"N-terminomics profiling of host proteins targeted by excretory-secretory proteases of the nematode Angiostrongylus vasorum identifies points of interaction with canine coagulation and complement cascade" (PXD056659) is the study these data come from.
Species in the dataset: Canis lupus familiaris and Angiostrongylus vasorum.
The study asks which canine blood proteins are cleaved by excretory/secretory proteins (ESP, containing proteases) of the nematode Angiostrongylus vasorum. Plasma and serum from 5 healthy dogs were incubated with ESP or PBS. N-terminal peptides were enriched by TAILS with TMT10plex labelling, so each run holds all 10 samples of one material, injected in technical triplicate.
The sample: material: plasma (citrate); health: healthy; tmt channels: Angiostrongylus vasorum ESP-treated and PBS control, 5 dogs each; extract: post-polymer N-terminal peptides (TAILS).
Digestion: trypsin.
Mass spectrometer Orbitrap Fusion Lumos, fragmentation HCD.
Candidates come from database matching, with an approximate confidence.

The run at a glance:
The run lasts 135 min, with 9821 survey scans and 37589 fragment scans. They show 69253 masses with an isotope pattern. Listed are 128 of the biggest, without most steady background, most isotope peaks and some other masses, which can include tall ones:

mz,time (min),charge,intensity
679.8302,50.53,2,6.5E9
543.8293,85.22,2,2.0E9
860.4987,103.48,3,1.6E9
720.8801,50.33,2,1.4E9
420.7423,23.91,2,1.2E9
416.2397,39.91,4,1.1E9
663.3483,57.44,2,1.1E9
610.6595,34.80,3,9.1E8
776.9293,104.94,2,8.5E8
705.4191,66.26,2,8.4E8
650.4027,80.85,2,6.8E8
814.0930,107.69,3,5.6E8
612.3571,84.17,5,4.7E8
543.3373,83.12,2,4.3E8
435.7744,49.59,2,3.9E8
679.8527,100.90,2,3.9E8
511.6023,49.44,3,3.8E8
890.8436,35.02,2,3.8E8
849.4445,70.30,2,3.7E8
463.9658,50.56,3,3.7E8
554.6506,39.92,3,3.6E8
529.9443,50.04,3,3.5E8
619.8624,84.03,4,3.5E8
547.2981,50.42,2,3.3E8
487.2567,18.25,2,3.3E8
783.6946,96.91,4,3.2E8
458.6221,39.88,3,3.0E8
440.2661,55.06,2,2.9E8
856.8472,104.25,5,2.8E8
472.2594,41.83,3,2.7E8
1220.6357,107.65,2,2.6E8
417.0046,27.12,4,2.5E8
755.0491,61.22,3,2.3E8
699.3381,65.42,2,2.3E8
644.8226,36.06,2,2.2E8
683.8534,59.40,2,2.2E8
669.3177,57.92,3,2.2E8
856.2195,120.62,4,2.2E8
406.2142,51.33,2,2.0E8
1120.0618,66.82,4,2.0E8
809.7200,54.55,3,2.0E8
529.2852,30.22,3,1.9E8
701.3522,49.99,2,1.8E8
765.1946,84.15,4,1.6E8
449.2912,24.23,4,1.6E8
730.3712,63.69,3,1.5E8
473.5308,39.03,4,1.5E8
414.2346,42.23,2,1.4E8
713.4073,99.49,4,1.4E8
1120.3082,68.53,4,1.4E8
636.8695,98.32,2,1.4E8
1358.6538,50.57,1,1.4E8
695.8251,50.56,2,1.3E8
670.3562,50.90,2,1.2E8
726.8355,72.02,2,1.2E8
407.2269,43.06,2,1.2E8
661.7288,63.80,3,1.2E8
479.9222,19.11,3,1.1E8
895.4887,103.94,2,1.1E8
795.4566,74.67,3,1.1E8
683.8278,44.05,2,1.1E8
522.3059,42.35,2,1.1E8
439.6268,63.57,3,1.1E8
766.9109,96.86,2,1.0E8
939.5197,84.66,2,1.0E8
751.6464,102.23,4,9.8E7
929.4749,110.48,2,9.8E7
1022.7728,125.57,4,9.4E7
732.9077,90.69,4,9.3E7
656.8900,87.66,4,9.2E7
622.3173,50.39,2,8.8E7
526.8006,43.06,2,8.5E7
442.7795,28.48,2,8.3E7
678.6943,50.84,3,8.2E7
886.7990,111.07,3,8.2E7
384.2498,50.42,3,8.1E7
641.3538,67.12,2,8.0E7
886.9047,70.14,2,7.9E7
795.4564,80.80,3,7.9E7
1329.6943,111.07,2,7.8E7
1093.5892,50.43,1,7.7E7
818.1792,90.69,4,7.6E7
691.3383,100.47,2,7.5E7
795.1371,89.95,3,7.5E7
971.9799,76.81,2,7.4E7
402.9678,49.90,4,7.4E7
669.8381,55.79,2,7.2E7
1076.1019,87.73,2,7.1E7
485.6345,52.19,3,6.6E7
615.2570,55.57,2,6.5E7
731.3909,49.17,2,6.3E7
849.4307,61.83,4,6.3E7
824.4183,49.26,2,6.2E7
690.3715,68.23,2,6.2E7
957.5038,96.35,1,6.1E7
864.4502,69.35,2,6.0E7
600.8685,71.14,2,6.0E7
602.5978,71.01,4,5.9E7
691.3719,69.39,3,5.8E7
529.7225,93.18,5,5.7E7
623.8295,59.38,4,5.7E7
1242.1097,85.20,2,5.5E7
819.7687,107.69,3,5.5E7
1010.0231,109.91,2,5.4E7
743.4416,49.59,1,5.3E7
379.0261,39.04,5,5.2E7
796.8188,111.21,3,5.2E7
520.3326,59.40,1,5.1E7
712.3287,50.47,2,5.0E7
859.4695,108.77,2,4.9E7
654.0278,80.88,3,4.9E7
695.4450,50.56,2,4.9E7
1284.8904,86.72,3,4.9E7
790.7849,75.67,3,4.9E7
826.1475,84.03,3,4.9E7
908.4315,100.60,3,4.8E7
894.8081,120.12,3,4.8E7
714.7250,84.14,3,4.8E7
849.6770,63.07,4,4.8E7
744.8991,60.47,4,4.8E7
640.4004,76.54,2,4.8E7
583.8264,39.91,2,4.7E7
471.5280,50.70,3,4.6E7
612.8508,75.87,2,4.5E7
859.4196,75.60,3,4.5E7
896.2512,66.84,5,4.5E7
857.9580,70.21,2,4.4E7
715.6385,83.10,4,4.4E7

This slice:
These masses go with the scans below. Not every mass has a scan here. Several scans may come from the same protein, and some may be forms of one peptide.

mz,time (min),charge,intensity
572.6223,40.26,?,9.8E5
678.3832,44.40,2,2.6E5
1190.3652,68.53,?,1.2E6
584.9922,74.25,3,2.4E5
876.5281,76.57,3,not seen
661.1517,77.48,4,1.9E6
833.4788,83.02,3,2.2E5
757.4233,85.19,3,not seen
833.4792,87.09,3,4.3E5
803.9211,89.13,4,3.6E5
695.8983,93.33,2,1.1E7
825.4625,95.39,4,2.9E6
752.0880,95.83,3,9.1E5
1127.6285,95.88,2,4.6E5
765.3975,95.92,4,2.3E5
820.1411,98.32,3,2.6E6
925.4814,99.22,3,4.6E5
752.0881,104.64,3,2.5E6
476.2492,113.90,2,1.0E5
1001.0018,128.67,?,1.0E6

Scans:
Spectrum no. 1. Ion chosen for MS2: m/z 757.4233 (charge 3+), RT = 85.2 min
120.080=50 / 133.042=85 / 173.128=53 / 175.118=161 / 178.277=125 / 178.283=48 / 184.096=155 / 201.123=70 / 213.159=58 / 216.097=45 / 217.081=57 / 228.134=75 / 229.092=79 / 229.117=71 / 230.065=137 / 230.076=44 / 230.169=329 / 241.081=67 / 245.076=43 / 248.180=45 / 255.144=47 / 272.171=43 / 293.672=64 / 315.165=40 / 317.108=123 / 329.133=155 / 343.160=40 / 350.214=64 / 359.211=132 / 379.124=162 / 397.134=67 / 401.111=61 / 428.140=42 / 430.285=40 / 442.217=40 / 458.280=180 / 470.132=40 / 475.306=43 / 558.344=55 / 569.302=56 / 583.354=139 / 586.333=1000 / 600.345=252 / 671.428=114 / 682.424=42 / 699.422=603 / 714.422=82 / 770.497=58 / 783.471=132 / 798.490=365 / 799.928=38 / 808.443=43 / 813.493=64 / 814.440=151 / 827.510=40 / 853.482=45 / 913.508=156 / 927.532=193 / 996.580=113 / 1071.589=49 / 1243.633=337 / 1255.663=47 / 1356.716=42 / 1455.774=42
Candidate peptides: unidentified

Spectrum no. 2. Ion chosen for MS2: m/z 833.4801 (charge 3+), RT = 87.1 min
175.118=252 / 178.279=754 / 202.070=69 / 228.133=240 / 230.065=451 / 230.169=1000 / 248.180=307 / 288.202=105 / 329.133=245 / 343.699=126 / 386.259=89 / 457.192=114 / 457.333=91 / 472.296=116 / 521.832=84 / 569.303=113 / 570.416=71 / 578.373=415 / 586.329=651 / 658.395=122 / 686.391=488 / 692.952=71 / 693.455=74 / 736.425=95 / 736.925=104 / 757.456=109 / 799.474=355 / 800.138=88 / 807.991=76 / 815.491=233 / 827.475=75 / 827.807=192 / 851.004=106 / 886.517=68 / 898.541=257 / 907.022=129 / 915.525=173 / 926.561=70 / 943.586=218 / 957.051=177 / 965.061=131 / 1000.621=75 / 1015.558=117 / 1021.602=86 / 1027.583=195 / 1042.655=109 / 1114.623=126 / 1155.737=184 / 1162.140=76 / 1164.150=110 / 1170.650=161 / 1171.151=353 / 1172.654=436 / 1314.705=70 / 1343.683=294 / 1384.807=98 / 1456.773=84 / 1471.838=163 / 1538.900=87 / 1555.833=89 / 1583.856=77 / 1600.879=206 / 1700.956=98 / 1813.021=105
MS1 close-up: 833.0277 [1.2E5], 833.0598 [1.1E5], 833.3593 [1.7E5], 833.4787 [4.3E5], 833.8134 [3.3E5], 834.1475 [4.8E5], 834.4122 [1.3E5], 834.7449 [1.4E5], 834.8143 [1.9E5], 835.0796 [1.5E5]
Candidate peptides:
  [+229.1629]-EVK[+100.0160]LVESGGDLVK[+229.1629]PGGSLR - 45%
  [+229.1629]-EVK[+100.0160]LVESGGDLVK[+229.1629]PGGSIR - 45%
From: Ig heavy chain V region MOO (P01785, Canis lupus)
Peak identities, assuming the first: y1 175.118; whole tag 230.169; y2 288.202; b3++ 343.699; internal VK[+229.1629] 457.333; y7++ 472.296; y8++ 521.832; y6-NH3 569.303; internal LVK[+229.1629] 570.416; y9++ 578.373; y6 586.329; a3 658.395; b3 686.391; y13++ 736.425; y13++ M+1 736.925; b4 799.474; precursor-H2O+++ 827.475; precursor-NH3+++ 827.807; b5 898.541; y16++ 907.022; y7-NH3 926.561; y7 943.586; b13++ 957.051; b6 1027.583; y8 1042.655; b7 1114.623; y9 1155.737; b10 1343.683; y12 1384.807; b11 1456.773; y13 1471.838; b12 1555.833; y14-NH3 1583.856; y14 1600.879; y16 1813.021

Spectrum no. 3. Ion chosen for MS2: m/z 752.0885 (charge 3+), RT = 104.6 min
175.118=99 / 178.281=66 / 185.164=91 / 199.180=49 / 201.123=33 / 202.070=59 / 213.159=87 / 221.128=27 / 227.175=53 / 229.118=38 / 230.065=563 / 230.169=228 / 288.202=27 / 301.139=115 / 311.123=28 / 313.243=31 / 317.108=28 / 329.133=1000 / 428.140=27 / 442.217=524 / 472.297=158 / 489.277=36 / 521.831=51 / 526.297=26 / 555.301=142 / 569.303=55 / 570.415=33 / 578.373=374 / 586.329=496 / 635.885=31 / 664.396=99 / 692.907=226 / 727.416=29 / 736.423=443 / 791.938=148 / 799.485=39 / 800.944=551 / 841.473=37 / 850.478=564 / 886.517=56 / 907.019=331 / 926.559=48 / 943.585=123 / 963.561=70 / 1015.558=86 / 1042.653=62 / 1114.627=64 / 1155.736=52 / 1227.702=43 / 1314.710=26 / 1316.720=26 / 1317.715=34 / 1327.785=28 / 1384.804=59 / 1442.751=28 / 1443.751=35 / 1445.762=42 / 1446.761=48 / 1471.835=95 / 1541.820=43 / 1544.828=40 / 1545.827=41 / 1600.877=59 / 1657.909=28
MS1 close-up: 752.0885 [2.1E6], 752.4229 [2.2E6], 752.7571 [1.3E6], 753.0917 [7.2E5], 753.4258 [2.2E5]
Candidate peptides: no confident match

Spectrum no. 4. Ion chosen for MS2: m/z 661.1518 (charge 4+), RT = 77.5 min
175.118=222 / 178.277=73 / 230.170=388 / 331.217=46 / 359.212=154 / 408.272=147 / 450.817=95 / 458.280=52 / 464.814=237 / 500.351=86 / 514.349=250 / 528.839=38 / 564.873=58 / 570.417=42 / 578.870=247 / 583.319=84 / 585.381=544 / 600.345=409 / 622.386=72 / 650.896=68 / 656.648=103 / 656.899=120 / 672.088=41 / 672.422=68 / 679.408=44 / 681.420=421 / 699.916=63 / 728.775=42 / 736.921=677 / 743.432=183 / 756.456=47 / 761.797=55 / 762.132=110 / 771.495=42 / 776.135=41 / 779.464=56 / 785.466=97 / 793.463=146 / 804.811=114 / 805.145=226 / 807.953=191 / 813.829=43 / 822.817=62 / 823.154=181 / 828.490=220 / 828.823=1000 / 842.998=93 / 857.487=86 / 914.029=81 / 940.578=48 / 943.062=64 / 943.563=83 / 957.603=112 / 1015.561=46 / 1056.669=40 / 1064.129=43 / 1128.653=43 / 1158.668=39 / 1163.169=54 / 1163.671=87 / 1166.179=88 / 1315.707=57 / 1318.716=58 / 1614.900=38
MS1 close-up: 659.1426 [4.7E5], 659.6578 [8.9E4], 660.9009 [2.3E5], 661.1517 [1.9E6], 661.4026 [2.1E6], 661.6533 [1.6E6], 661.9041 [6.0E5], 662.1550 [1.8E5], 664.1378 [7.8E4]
Candidate peptides: unidentified

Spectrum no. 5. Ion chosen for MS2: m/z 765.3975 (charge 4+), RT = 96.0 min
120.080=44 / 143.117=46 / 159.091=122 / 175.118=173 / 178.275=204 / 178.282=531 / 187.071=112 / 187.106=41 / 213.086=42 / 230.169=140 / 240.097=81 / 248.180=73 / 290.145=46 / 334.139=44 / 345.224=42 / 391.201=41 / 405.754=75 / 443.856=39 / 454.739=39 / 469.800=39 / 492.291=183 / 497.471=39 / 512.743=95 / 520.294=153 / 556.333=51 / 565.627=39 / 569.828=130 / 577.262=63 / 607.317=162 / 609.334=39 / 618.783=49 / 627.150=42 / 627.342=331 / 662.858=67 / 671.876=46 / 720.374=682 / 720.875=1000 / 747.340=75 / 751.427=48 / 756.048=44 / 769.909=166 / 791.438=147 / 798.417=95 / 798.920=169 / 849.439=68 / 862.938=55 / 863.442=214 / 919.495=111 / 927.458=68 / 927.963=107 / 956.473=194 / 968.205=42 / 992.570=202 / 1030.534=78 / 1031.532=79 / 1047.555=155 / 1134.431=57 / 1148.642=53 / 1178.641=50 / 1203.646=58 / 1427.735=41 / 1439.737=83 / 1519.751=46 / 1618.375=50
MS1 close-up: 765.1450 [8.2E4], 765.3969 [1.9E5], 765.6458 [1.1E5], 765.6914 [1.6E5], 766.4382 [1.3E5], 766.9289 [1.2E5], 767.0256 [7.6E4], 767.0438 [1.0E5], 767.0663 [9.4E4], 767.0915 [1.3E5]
Candidate peptides:
  [+229.1629]-GSRPGAVGGAVDADVGEEGVQQALDFAVR via the M+2 peak - 99%
From: Cystatin domain-containing protein (A0A8C0P7S5, Canis lupus)
Peak identities: Imm-F 120.080; y1 175.118; whole tag 230.169; internal DFA 334.139; y3 345.224; y4 492.291; b10++ 520.294; b11++ 569.828; y5 607.317; b12++ 627.342; b13++ 662.858; b14++ 720.374; b14++ M+1 720.875; b15++ 769.909; y7 791.438; b16++ 798.417; b16++ M+1 798.920; b17++ 862.938; b17++ M+1 863.442; y8 919.495; b18++ 927.458; b18++ M+1 927.963; y9-NH3 1030.534; y9-NH3 M+1 1031.532; y9 1047.555; y11 1203.646; b14 1439.737

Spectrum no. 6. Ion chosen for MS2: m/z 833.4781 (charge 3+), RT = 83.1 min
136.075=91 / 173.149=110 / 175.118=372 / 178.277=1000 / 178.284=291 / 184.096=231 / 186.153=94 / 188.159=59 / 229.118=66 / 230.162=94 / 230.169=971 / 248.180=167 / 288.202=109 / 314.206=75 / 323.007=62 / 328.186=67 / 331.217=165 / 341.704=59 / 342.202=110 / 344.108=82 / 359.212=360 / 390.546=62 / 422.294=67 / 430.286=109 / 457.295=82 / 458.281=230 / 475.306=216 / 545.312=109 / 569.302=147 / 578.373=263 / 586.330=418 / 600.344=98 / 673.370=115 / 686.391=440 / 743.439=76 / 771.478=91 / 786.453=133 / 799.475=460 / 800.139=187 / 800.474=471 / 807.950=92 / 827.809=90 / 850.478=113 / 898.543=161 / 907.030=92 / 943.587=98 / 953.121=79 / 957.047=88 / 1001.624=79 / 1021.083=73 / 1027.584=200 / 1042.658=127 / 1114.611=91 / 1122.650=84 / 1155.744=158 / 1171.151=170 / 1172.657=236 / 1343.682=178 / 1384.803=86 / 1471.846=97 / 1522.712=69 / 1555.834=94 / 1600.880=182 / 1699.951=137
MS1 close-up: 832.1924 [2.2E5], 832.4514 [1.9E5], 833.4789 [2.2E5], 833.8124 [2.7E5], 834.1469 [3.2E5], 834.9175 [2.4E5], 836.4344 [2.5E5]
Candidate peptides:
  [+229.1629]-EVK[+100.0160]LVESGGDLVK[+229.1629]PGGSLR - 45%
  [+229.1629]-EVK[+100.0160]LVESGGDLVK[+229.1629]PGGSIR - 45%
From: Ig heavy chain V region MOO (P01785, Canis lupus)
Peak identities, assuming the first: y1 175.118; internal VE 229.118; whole tag 230.169; y2 288.202; internal K[+100.0160]L-CO 314.206; internal VK[+100.0160] 328.186; a1 331.217; internal K[+100.0160]L 342.202; b1 359.212; a2 430.286; b2 458.281; y6-NH3 569.302; y9++ 578.373; y6 586.330; b3 686.391; a4 771.478; b4 799.475; b4 M+1 800.474; precursor-NH3+++ 827.809; y15++ 850.478; b5 898.543; y7 943.587; b13++ 957.047; y17++ 1021.083; b6 1027.584; y8 1042.658; b7 1114.611; y9 1155.744; b10 1343.682; y12 1384.803; y13 1471.846; b12 1555.834; y14 1600.880; y15 1699.951

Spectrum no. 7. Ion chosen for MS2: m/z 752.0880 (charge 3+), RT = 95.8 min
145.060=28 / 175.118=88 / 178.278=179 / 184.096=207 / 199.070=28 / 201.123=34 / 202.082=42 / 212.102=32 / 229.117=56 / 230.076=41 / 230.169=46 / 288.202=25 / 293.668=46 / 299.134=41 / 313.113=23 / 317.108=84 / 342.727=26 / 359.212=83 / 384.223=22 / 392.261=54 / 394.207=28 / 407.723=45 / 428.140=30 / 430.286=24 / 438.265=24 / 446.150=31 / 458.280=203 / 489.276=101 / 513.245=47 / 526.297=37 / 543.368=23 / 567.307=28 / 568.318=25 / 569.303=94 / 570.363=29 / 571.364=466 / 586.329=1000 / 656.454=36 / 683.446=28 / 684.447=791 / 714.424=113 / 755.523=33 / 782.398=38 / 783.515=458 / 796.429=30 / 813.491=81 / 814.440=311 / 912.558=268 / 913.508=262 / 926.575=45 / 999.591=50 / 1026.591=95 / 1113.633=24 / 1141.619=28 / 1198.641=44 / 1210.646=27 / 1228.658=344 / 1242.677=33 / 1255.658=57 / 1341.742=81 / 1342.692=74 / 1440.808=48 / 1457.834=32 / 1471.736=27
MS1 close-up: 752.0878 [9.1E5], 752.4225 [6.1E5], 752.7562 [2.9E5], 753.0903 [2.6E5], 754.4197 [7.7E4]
Candidate peptides:
  [+229.1629]-ENLK[+100.0160]VLSVK[+229.1629]FDDMR via the M+2 peak - 90%
From: Volume-regulated anion channel subunit LRRC8C (LRRC8C, A0A8P0TUV9, Canis lupus)
Peak identities: y1 175.118; whole tag 230.169; b1 359.212; b4++ 407.723; b3-H2O 568.318; b3-NH3 569.303; b3 586.329; b4-H2O 796.429; b4 814.440; b5 913.508; b6 1026.591; b7 1113.633

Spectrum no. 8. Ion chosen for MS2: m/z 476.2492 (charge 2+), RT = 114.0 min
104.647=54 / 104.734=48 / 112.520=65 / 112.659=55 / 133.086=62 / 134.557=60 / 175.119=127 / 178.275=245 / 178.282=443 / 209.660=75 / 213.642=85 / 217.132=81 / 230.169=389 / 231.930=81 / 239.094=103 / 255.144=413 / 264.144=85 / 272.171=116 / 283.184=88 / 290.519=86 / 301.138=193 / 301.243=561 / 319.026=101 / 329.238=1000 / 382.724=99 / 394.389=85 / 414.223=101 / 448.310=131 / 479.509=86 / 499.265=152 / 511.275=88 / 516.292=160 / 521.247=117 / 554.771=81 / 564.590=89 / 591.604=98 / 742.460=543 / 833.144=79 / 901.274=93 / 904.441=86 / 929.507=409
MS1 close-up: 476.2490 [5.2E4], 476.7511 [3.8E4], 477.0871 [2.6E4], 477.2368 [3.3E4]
Candidate peptides: no peptide assigned

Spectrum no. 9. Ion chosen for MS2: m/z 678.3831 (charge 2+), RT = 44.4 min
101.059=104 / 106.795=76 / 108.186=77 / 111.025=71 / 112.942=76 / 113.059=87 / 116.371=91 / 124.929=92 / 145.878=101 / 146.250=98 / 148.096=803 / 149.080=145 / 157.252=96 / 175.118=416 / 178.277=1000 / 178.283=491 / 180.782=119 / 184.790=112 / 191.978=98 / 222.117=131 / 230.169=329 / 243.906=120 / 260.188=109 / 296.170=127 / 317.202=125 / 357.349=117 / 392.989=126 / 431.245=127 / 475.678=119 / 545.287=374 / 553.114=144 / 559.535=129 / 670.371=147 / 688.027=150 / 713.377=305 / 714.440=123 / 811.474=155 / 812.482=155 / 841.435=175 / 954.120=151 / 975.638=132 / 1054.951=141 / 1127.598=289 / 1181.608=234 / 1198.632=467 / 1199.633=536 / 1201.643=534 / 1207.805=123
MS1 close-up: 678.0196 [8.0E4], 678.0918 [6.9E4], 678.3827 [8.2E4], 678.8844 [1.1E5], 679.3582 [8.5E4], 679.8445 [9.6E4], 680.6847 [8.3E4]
Candidate peptides:
  [+229.1629]-SNNPAQVQLR - 99%
From: Clusterin (CLU, P25473, Canis lupus)
Peak identities: y1 175.118; whole tag 230.169; b1 317.202; b2 431.245; b3 545.287; b5 713.377; y7 811.474; y7 M+1 812.482; b6 841.435

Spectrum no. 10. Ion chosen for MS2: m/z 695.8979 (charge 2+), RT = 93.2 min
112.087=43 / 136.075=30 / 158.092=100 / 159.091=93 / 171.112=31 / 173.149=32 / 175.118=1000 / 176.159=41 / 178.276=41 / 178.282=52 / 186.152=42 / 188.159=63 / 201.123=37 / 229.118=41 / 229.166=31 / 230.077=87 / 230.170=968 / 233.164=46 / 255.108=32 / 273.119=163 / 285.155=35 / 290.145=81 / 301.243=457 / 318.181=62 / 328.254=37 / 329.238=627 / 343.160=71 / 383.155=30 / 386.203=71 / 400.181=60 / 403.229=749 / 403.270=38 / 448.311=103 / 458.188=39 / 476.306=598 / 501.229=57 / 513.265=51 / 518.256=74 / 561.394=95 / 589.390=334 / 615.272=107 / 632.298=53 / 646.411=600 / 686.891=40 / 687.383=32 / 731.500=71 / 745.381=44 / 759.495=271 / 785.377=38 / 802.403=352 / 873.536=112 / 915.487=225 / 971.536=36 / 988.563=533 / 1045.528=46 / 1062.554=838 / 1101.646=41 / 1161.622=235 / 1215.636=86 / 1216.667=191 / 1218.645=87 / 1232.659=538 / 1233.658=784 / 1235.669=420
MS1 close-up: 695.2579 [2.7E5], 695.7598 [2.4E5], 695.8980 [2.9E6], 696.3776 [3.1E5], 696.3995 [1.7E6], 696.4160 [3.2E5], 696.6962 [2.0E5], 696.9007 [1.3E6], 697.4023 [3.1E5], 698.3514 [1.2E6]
Candidate peptides:
  [+229.1629]-VFIGINDLDR - 99%
From: Collectin-11 (A0A8C0NWL8, Canis lupus)
Peak identities: Imm-R-NH3 112.087; y1-NH3 158.092; internal IG 171.112; y1 175.118; internal DL-CO 201.123; internal DL 229.118; internal ND 230.077; whole tag 230.170; y2-NH3 273.119; internal GIN 285.155; y2 290.145; a1 301.243; internal FIG 318.181; b1 329.238; internal IND 343.160; y3-NH3 386.203; internal GIND 400.181; y3 403.229; a2 448.311; internal NDLD 458.188; b2 476.306; y4-NH3 501.229; y4 518.256; a3 561.394; b3 589.390; y5-NH3 615.272; y5 632.298; b4 646.411; precursor-H2O++ 686.891; precursor-NH3++ 687.383; a5 731.500; y6 745.381; b5 759.495; y7-NH3 785.377; y7 802.403; b6 873.536; y8 915.487; b7-NH3 971.536; b7 988.563; y9-NH3 1045.528; y9 1062.554; b8 1101.646; b9 1216.667

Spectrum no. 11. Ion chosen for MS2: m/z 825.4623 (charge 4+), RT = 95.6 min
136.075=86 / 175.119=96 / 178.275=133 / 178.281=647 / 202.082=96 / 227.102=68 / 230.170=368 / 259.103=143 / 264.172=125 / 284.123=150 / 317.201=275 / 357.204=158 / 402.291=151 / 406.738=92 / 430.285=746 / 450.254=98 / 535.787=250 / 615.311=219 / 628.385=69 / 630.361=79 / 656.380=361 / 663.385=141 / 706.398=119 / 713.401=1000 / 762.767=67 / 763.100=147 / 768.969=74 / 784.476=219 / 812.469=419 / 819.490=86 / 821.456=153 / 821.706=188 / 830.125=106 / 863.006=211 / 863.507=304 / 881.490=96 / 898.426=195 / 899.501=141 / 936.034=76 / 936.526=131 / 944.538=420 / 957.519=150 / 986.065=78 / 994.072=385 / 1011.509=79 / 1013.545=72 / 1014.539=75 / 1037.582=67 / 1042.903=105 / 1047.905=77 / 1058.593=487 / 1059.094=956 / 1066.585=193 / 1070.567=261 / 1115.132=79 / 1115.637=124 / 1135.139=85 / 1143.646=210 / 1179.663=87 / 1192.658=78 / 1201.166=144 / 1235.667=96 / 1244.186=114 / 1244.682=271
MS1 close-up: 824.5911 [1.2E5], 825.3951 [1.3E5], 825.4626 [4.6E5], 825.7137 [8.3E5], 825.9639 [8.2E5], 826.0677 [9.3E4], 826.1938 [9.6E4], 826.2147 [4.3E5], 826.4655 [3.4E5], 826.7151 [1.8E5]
Candidate peptides:
  [+229.1629]-SLPEGVSNGIEVYSTK[+229.1629]ISC[+57.0215]K[+229.1629]VTSR - 99%
From: Inter-alpha-trypsin inhibitor heavy chain H3 (ITIH3, A0A8P0SJ97, Canis lupus)
Peak identities: Imm-Y 136.075; y1 175.119; internal SN 202.082; internal PE 227.102; whole tag 230.170; internal SNG 259.103; internal PEG 284.123; b1 317.201; a2 402.291; b2 430.285; a4 628.385; b4 656.380; b5 713.401; y16+++ 762.767; y16+++ M+1 763.100; y9++ 768.969; a6 784.476; b6 812.469; y10++ 819.490; y11++ 863.006; y11++ M+1 863.507; b7-H2O 881.490; b7 899.501; y12++ 944.538; y13++ 994.072; b8 1013.545; b8 M+1 1014.539; y14++ 1058.593; y14++ M+1 1059.094; y7 1066.585; b9 1070.567; y15++ 1115.132; y15++ M+1 1115.637; y16-NH3++ 1135.139; y16++ 1143.646; y8 1179.663; y18-NH3++ 1235.667; y18++ 1244.186; y18++ M+1 1244.682

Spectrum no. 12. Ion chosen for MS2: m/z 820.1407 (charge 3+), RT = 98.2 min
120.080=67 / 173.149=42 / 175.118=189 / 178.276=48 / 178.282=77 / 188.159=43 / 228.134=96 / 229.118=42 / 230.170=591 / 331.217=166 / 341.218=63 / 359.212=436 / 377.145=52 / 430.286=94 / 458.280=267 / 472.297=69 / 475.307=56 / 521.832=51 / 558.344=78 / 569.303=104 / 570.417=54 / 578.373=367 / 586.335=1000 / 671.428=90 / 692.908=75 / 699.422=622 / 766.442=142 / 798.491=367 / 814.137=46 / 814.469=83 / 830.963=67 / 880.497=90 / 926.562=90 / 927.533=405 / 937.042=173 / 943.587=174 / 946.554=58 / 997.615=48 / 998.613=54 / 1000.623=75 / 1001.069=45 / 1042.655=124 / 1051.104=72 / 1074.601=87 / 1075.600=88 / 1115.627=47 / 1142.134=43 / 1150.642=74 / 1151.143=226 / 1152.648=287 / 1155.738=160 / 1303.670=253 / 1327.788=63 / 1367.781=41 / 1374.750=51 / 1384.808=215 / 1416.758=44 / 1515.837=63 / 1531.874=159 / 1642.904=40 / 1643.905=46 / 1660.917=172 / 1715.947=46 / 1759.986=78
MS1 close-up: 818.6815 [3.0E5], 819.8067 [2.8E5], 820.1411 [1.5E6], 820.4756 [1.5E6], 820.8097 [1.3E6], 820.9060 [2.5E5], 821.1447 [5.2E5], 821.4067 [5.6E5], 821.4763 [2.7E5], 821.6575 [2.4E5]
Candidate peptides:
  [+229.1629]-EVQLVEFGGDLVK[+229.1629]PGGSLR - 75%
Peak identities: Imm-F 120.080; y1 175.118; internal VQ 228.134; internal VE 229.118; whole tag 230.170; a1 331.217; internal VQL 341.218; b1 359.212; internal FGGD 377.145; a2 430.286; b2 458.280; y7++ 472.297; y8++ 521.832; a3 558.344; internal LVK[+229.1629] 570.417; y9++ 578.373; b3 586.335; a4 671.428; y12++ 692.908; b4 699.422; y13++ 766.442; b5 798.491; precursor-H2O+++ 814.137; precursor-NH3+++ 814.469; y14++ 830.963; y15++ 880.497; y7-NH3 926.562; b6 927.533; b13++ 937.042; y7 943.587; y17++ 1001.069; y8 1042.655; b7 1074.601; b7 M+1 1075.600; y9 1155.738; b10 1303.670; y11 1327.788; y12-NH3 1367.781; y12 1384.808; b11 1416.758; y13 1531.874; y14-H2O 1642.904; y14-NH3 1643.905; y14 1660.917; y15 1759.986

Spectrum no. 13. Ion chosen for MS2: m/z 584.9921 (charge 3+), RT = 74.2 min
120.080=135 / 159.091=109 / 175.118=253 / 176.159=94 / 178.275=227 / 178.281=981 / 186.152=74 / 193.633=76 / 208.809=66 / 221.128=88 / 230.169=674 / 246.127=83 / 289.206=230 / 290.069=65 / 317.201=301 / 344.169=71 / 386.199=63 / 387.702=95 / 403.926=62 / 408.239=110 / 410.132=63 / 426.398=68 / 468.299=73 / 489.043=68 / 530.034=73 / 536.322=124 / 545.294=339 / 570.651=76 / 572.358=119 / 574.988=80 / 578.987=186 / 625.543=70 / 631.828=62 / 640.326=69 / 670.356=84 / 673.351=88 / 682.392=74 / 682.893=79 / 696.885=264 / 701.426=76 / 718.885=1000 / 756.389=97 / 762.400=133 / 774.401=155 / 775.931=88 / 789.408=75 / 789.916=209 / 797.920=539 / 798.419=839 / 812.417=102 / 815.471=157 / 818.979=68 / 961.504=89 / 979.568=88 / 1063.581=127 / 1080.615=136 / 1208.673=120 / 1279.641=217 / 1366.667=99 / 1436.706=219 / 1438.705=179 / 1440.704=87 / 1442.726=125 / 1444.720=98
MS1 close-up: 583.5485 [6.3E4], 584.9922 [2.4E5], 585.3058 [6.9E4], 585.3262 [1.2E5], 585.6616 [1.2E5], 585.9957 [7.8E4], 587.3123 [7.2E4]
Candidate peptides:
  [+229.1629]-SPMQTFNK[+229.1629]WR - 99%
From: Collectin-11 (A0A8C0NWL8, Canis lupus)
Peak identities: Imm-F 120.080; Imm-W 159.091; y1 175.118; whole tag 230.169; a1 289.206; b1 317.201; y2-NH3 344.169; y4-NH3++ 408.239; b3 545.294; precursor-H2O+++ 578.987; y8++ 670.356; b4 673.351; b8++ 696.885; y3-NH3 701.426; y9++ 718.885; b5-H2O 756.389; b5 774.401; b9++ 789.916; y4-NH3 815.471; y5 979.568; y6-NH3 1063.581; y6 1080.615; y7 1208.673

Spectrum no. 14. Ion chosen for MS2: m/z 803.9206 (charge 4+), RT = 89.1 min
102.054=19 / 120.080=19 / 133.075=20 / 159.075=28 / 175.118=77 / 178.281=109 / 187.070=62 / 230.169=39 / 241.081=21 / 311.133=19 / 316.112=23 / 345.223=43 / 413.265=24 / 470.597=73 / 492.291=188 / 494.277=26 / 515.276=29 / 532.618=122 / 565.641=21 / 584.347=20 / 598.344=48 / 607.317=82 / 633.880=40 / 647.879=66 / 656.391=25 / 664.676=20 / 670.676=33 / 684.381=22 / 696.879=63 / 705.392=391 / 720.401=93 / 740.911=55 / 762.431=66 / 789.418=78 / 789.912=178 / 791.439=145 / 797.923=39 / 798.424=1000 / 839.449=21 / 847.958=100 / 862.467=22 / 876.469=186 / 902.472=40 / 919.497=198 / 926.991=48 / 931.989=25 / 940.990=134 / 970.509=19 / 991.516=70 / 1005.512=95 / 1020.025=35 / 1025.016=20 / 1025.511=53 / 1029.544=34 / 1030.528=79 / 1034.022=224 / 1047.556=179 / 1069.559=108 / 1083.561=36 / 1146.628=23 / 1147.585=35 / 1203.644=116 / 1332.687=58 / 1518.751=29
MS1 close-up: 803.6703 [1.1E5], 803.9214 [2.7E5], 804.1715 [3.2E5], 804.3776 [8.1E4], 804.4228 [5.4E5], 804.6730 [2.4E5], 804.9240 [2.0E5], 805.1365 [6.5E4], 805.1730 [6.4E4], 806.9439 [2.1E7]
Candidate peptides:
  [+229.1629]-RGSRPGAVGGAVDADVGEEGVQQALDFAVR - 99%
From: Cystatin domain-containing protein (A0A8C0P7S5, Canis lupus)
Peak identities: Imm-E 102.054; Imm-F 120.080; internal DA-CO 159.075; y1 175.118; internal DA 187.070; whole tag 230.169; internal GEE 316.112; y3 345.223; b13+++ 470.597; y4 492.291; b14+++ 494.277; y9-H2O++ 515.276; b15+++ 532.618; b16+++ 565.641; b11++ 598.344; y5 607.317; b12++ 647.879; b19+++ 670.676; b13-NH3++ 696.879; b13++ 705.392; y6 720.401; b14++ 740.911; b15-H2O++ 789.418; b15-NH3++ 789.912; y7 791.439; b15++ 798.424; b16-NH3++ 839.449; b16++ 847.958; b17++ 876.469; y8-NH3 902.472; y8 919.497; b18-H2O++ 931.989; b18++ 940.990; b19++ 1005.512; b20-H2O++ 1025.016; b20-NH3++ 1025.511; y9-H2O 1029.544; y9-NH3 1030.528; b20++ 1034.022; y9 1047.556; b21++ 1083.561; y10 1146.628; b22++ 1147.585; y11 1203.644; y12 1332.687; y14 1518.751

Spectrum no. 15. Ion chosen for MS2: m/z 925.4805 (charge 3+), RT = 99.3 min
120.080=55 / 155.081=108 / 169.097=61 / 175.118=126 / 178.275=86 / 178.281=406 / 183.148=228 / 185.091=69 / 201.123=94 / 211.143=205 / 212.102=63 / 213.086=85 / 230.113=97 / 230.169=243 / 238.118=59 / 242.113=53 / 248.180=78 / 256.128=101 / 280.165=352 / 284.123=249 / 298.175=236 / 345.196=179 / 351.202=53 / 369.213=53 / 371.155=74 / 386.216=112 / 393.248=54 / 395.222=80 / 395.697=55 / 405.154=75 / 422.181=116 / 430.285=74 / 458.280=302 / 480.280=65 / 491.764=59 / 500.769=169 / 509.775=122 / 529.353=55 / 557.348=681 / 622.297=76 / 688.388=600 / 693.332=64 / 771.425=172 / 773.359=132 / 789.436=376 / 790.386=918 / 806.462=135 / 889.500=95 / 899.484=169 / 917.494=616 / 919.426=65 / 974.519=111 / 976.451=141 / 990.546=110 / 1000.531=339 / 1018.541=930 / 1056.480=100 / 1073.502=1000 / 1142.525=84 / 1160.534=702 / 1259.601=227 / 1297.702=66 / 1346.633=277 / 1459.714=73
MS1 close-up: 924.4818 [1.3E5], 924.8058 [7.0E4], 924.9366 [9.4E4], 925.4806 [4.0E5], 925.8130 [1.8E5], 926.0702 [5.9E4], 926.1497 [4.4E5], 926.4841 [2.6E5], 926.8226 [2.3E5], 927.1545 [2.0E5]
Candidate peptides:
  [+229.1629]-DIVMTQTPLSLSVSPGEPASISC[+57.0215]R - 99%
From: Ig kappa chain V region GOM (P01618, Canis lupus)
Peak identities: internal PG 155.081; internal PA 169.097; y1 175.118; internal PL-CO 183.148; internal SP 185.091; internal LS 201.123; internal PL 211.143; internal TQ-H2O 212.102; internal TQ 230.113; whole tag 230.169; internal PAS-H2O 238.118; internal SPG 242.113; internal PAS 256.128; internal PLS-H2O 280.165; internal PGE 284.123; internal PLS 298.175; b1 345.196; internal PASI 369.213; internal SPGE 371.155; y7++ 395.697; y3-NH3 405.154; y3 422.181; a2 430.285; b2 458.280; a3 529.353; b3 557.348; y5 622.297; b4 688.388; y6 693.332; b5-H2O 771.425; y7-NH3 773.359; b5 789.436; y7 790.386; a6 889.500; b6-H2O 899.484; b6 917.494; y8 919.426; y9 976.451; a7 990.546; b7-H2O 1000.531; b7 1018.541; y10-NH3 1056.480; y10 1073.502; y11-H2O 1142.525; y11 1160.534; y12 1259.601; b10-H2O 1297.702; y13 1346.633; y14 1459.714

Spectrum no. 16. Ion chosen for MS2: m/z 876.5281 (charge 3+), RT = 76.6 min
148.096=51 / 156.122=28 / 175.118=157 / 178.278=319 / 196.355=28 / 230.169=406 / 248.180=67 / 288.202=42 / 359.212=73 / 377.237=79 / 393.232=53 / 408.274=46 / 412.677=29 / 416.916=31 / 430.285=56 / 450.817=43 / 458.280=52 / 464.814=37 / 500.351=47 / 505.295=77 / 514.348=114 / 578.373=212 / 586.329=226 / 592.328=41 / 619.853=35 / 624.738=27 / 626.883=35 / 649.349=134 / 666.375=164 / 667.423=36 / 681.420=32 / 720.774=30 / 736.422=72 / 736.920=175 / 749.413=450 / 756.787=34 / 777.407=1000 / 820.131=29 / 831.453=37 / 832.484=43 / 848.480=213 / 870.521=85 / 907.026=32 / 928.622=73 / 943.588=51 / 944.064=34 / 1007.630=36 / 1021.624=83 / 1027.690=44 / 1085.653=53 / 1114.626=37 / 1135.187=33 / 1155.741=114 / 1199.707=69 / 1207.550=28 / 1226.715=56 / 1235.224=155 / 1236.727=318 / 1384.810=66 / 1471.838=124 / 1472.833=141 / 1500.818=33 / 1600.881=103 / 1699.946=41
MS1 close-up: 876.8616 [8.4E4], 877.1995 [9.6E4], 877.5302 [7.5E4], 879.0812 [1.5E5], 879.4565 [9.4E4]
Candidate peptides:
  [+229.1629]-EVK[+229.1629]LVESGGDLVK[+229.1629]PGGSLR - 50%
  [+229.1629]-EVK[+229.1629]LVESGGDLVK[+229.1629]PGGSIR - 50%
From: Ig heavy chain V region MOO (P01785, Canis lupus)
Peak identities, assuming the first: y1 175.118; whole tag 230.169; y2 288.202; b1 359.212; b3++ 408.274; a2 430.285; b2 458.280; b4++ 464.814; b5++ 514.348; y9++ 578.373; y6 586.329; y10-H2O++ 626.883; y13++ 736.422; b10++ 736.920; precursor-H2O+++ 870.521; y16++ 907.026; b4 928.622; y7 943.588; b13++ 1021.624; b5 1027.690; y17++ 1085.653; y18++ 1135.187; y9 1155.741; y12 1384.810; y13 1471.838; b10 1472.833; y14 1600.881; y15 1699.946

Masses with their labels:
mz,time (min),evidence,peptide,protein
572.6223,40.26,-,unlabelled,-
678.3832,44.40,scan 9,[+229.1629]-SNNPAQVQLR,CLU
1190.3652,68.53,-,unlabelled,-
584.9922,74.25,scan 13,[+229.1629]-SPMQTFNK[+229.1629]WR,Collectin-11 (A0A8C0NWL8)
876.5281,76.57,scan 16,[+229.1629]-EVK[+229.1629]LVESGGDLVK[+229.1629]PGGSLR (I or L uncertain),Ig heavy chain V region MOO (P01785)
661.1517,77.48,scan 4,unlabelled,-
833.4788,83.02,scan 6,[+229.1629]-EVK[+100.0160]LVESGGDLVK[+229.1629]PGGSLR (I or L uncertain),Ig heavy chain V region MOO (P01785)
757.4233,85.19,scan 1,unlabelled,-
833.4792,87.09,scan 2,[+229.1629]-EVK[+100.0160]LVESGGDLVK[+229.1629]PGGSLR (I or L uncertain),Ig heavy chain V region MOO (P01785)
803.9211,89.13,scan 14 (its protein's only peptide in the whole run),[+229.1629]-RGSRPGAVGGAVDADVGEEGVQQALDFAVR,Cystatin domain-containing protein (A0A8C0P7S5) (rests on one peptide)
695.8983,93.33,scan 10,[+229.1629]-VFIGINDLDR,Collectin-11 (A0A8C0NWL8)
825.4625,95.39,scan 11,[+229.1629]-SLPEGVSNGIEVYSTK[+229.1629]ISC[+57.0215]K[+229.1629]VTSR,ITIH3
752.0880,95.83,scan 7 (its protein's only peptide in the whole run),[+229.1629]-ENLK[+100.0160]VLSVK[+229.1629]FDDMR via the M+2 peak,LRRC8C (rests on one peptide)
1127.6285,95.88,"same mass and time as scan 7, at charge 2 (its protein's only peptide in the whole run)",[+229.1629]-ENLK[+100.0160]VLSVK[+229.1629]FDDMR via the M+2 peak,LRRC8C (rests on one peptide)
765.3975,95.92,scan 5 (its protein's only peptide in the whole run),[+229.1629]-GSRPGAVGGAVDADVGEEGVQQALDFAVR via the M+2 peak,Cystatin domain-containing protein (A0A8C0P7S5) (rests on one peptide)
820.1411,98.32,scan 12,[+229.1629]-EVQLVEFGGDLVK[+229.1629]PGGSLR (uncertain),-
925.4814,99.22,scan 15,[+229.1629]-DIVMTQTPLSLSVSPGEPASISC[+57.0215]R,Ig kappa chain V region GOM (P01618)
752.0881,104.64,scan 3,unlabelled,-
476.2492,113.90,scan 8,unlabelled,-
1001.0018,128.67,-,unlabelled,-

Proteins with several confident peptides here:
- Scans 5 and 14: 2 peptides of Cystatin domain-containing protein (A0A8C0P7S5, Canis lupus). These scans cover residues 187-216 of its 304 residues.
- Scans 10 and 13: 2 peptides of Collectin-11 (A0A8C0NWL8, Canis lupus). These scans cover residues 260-269 and 279-288 of its 330 residues.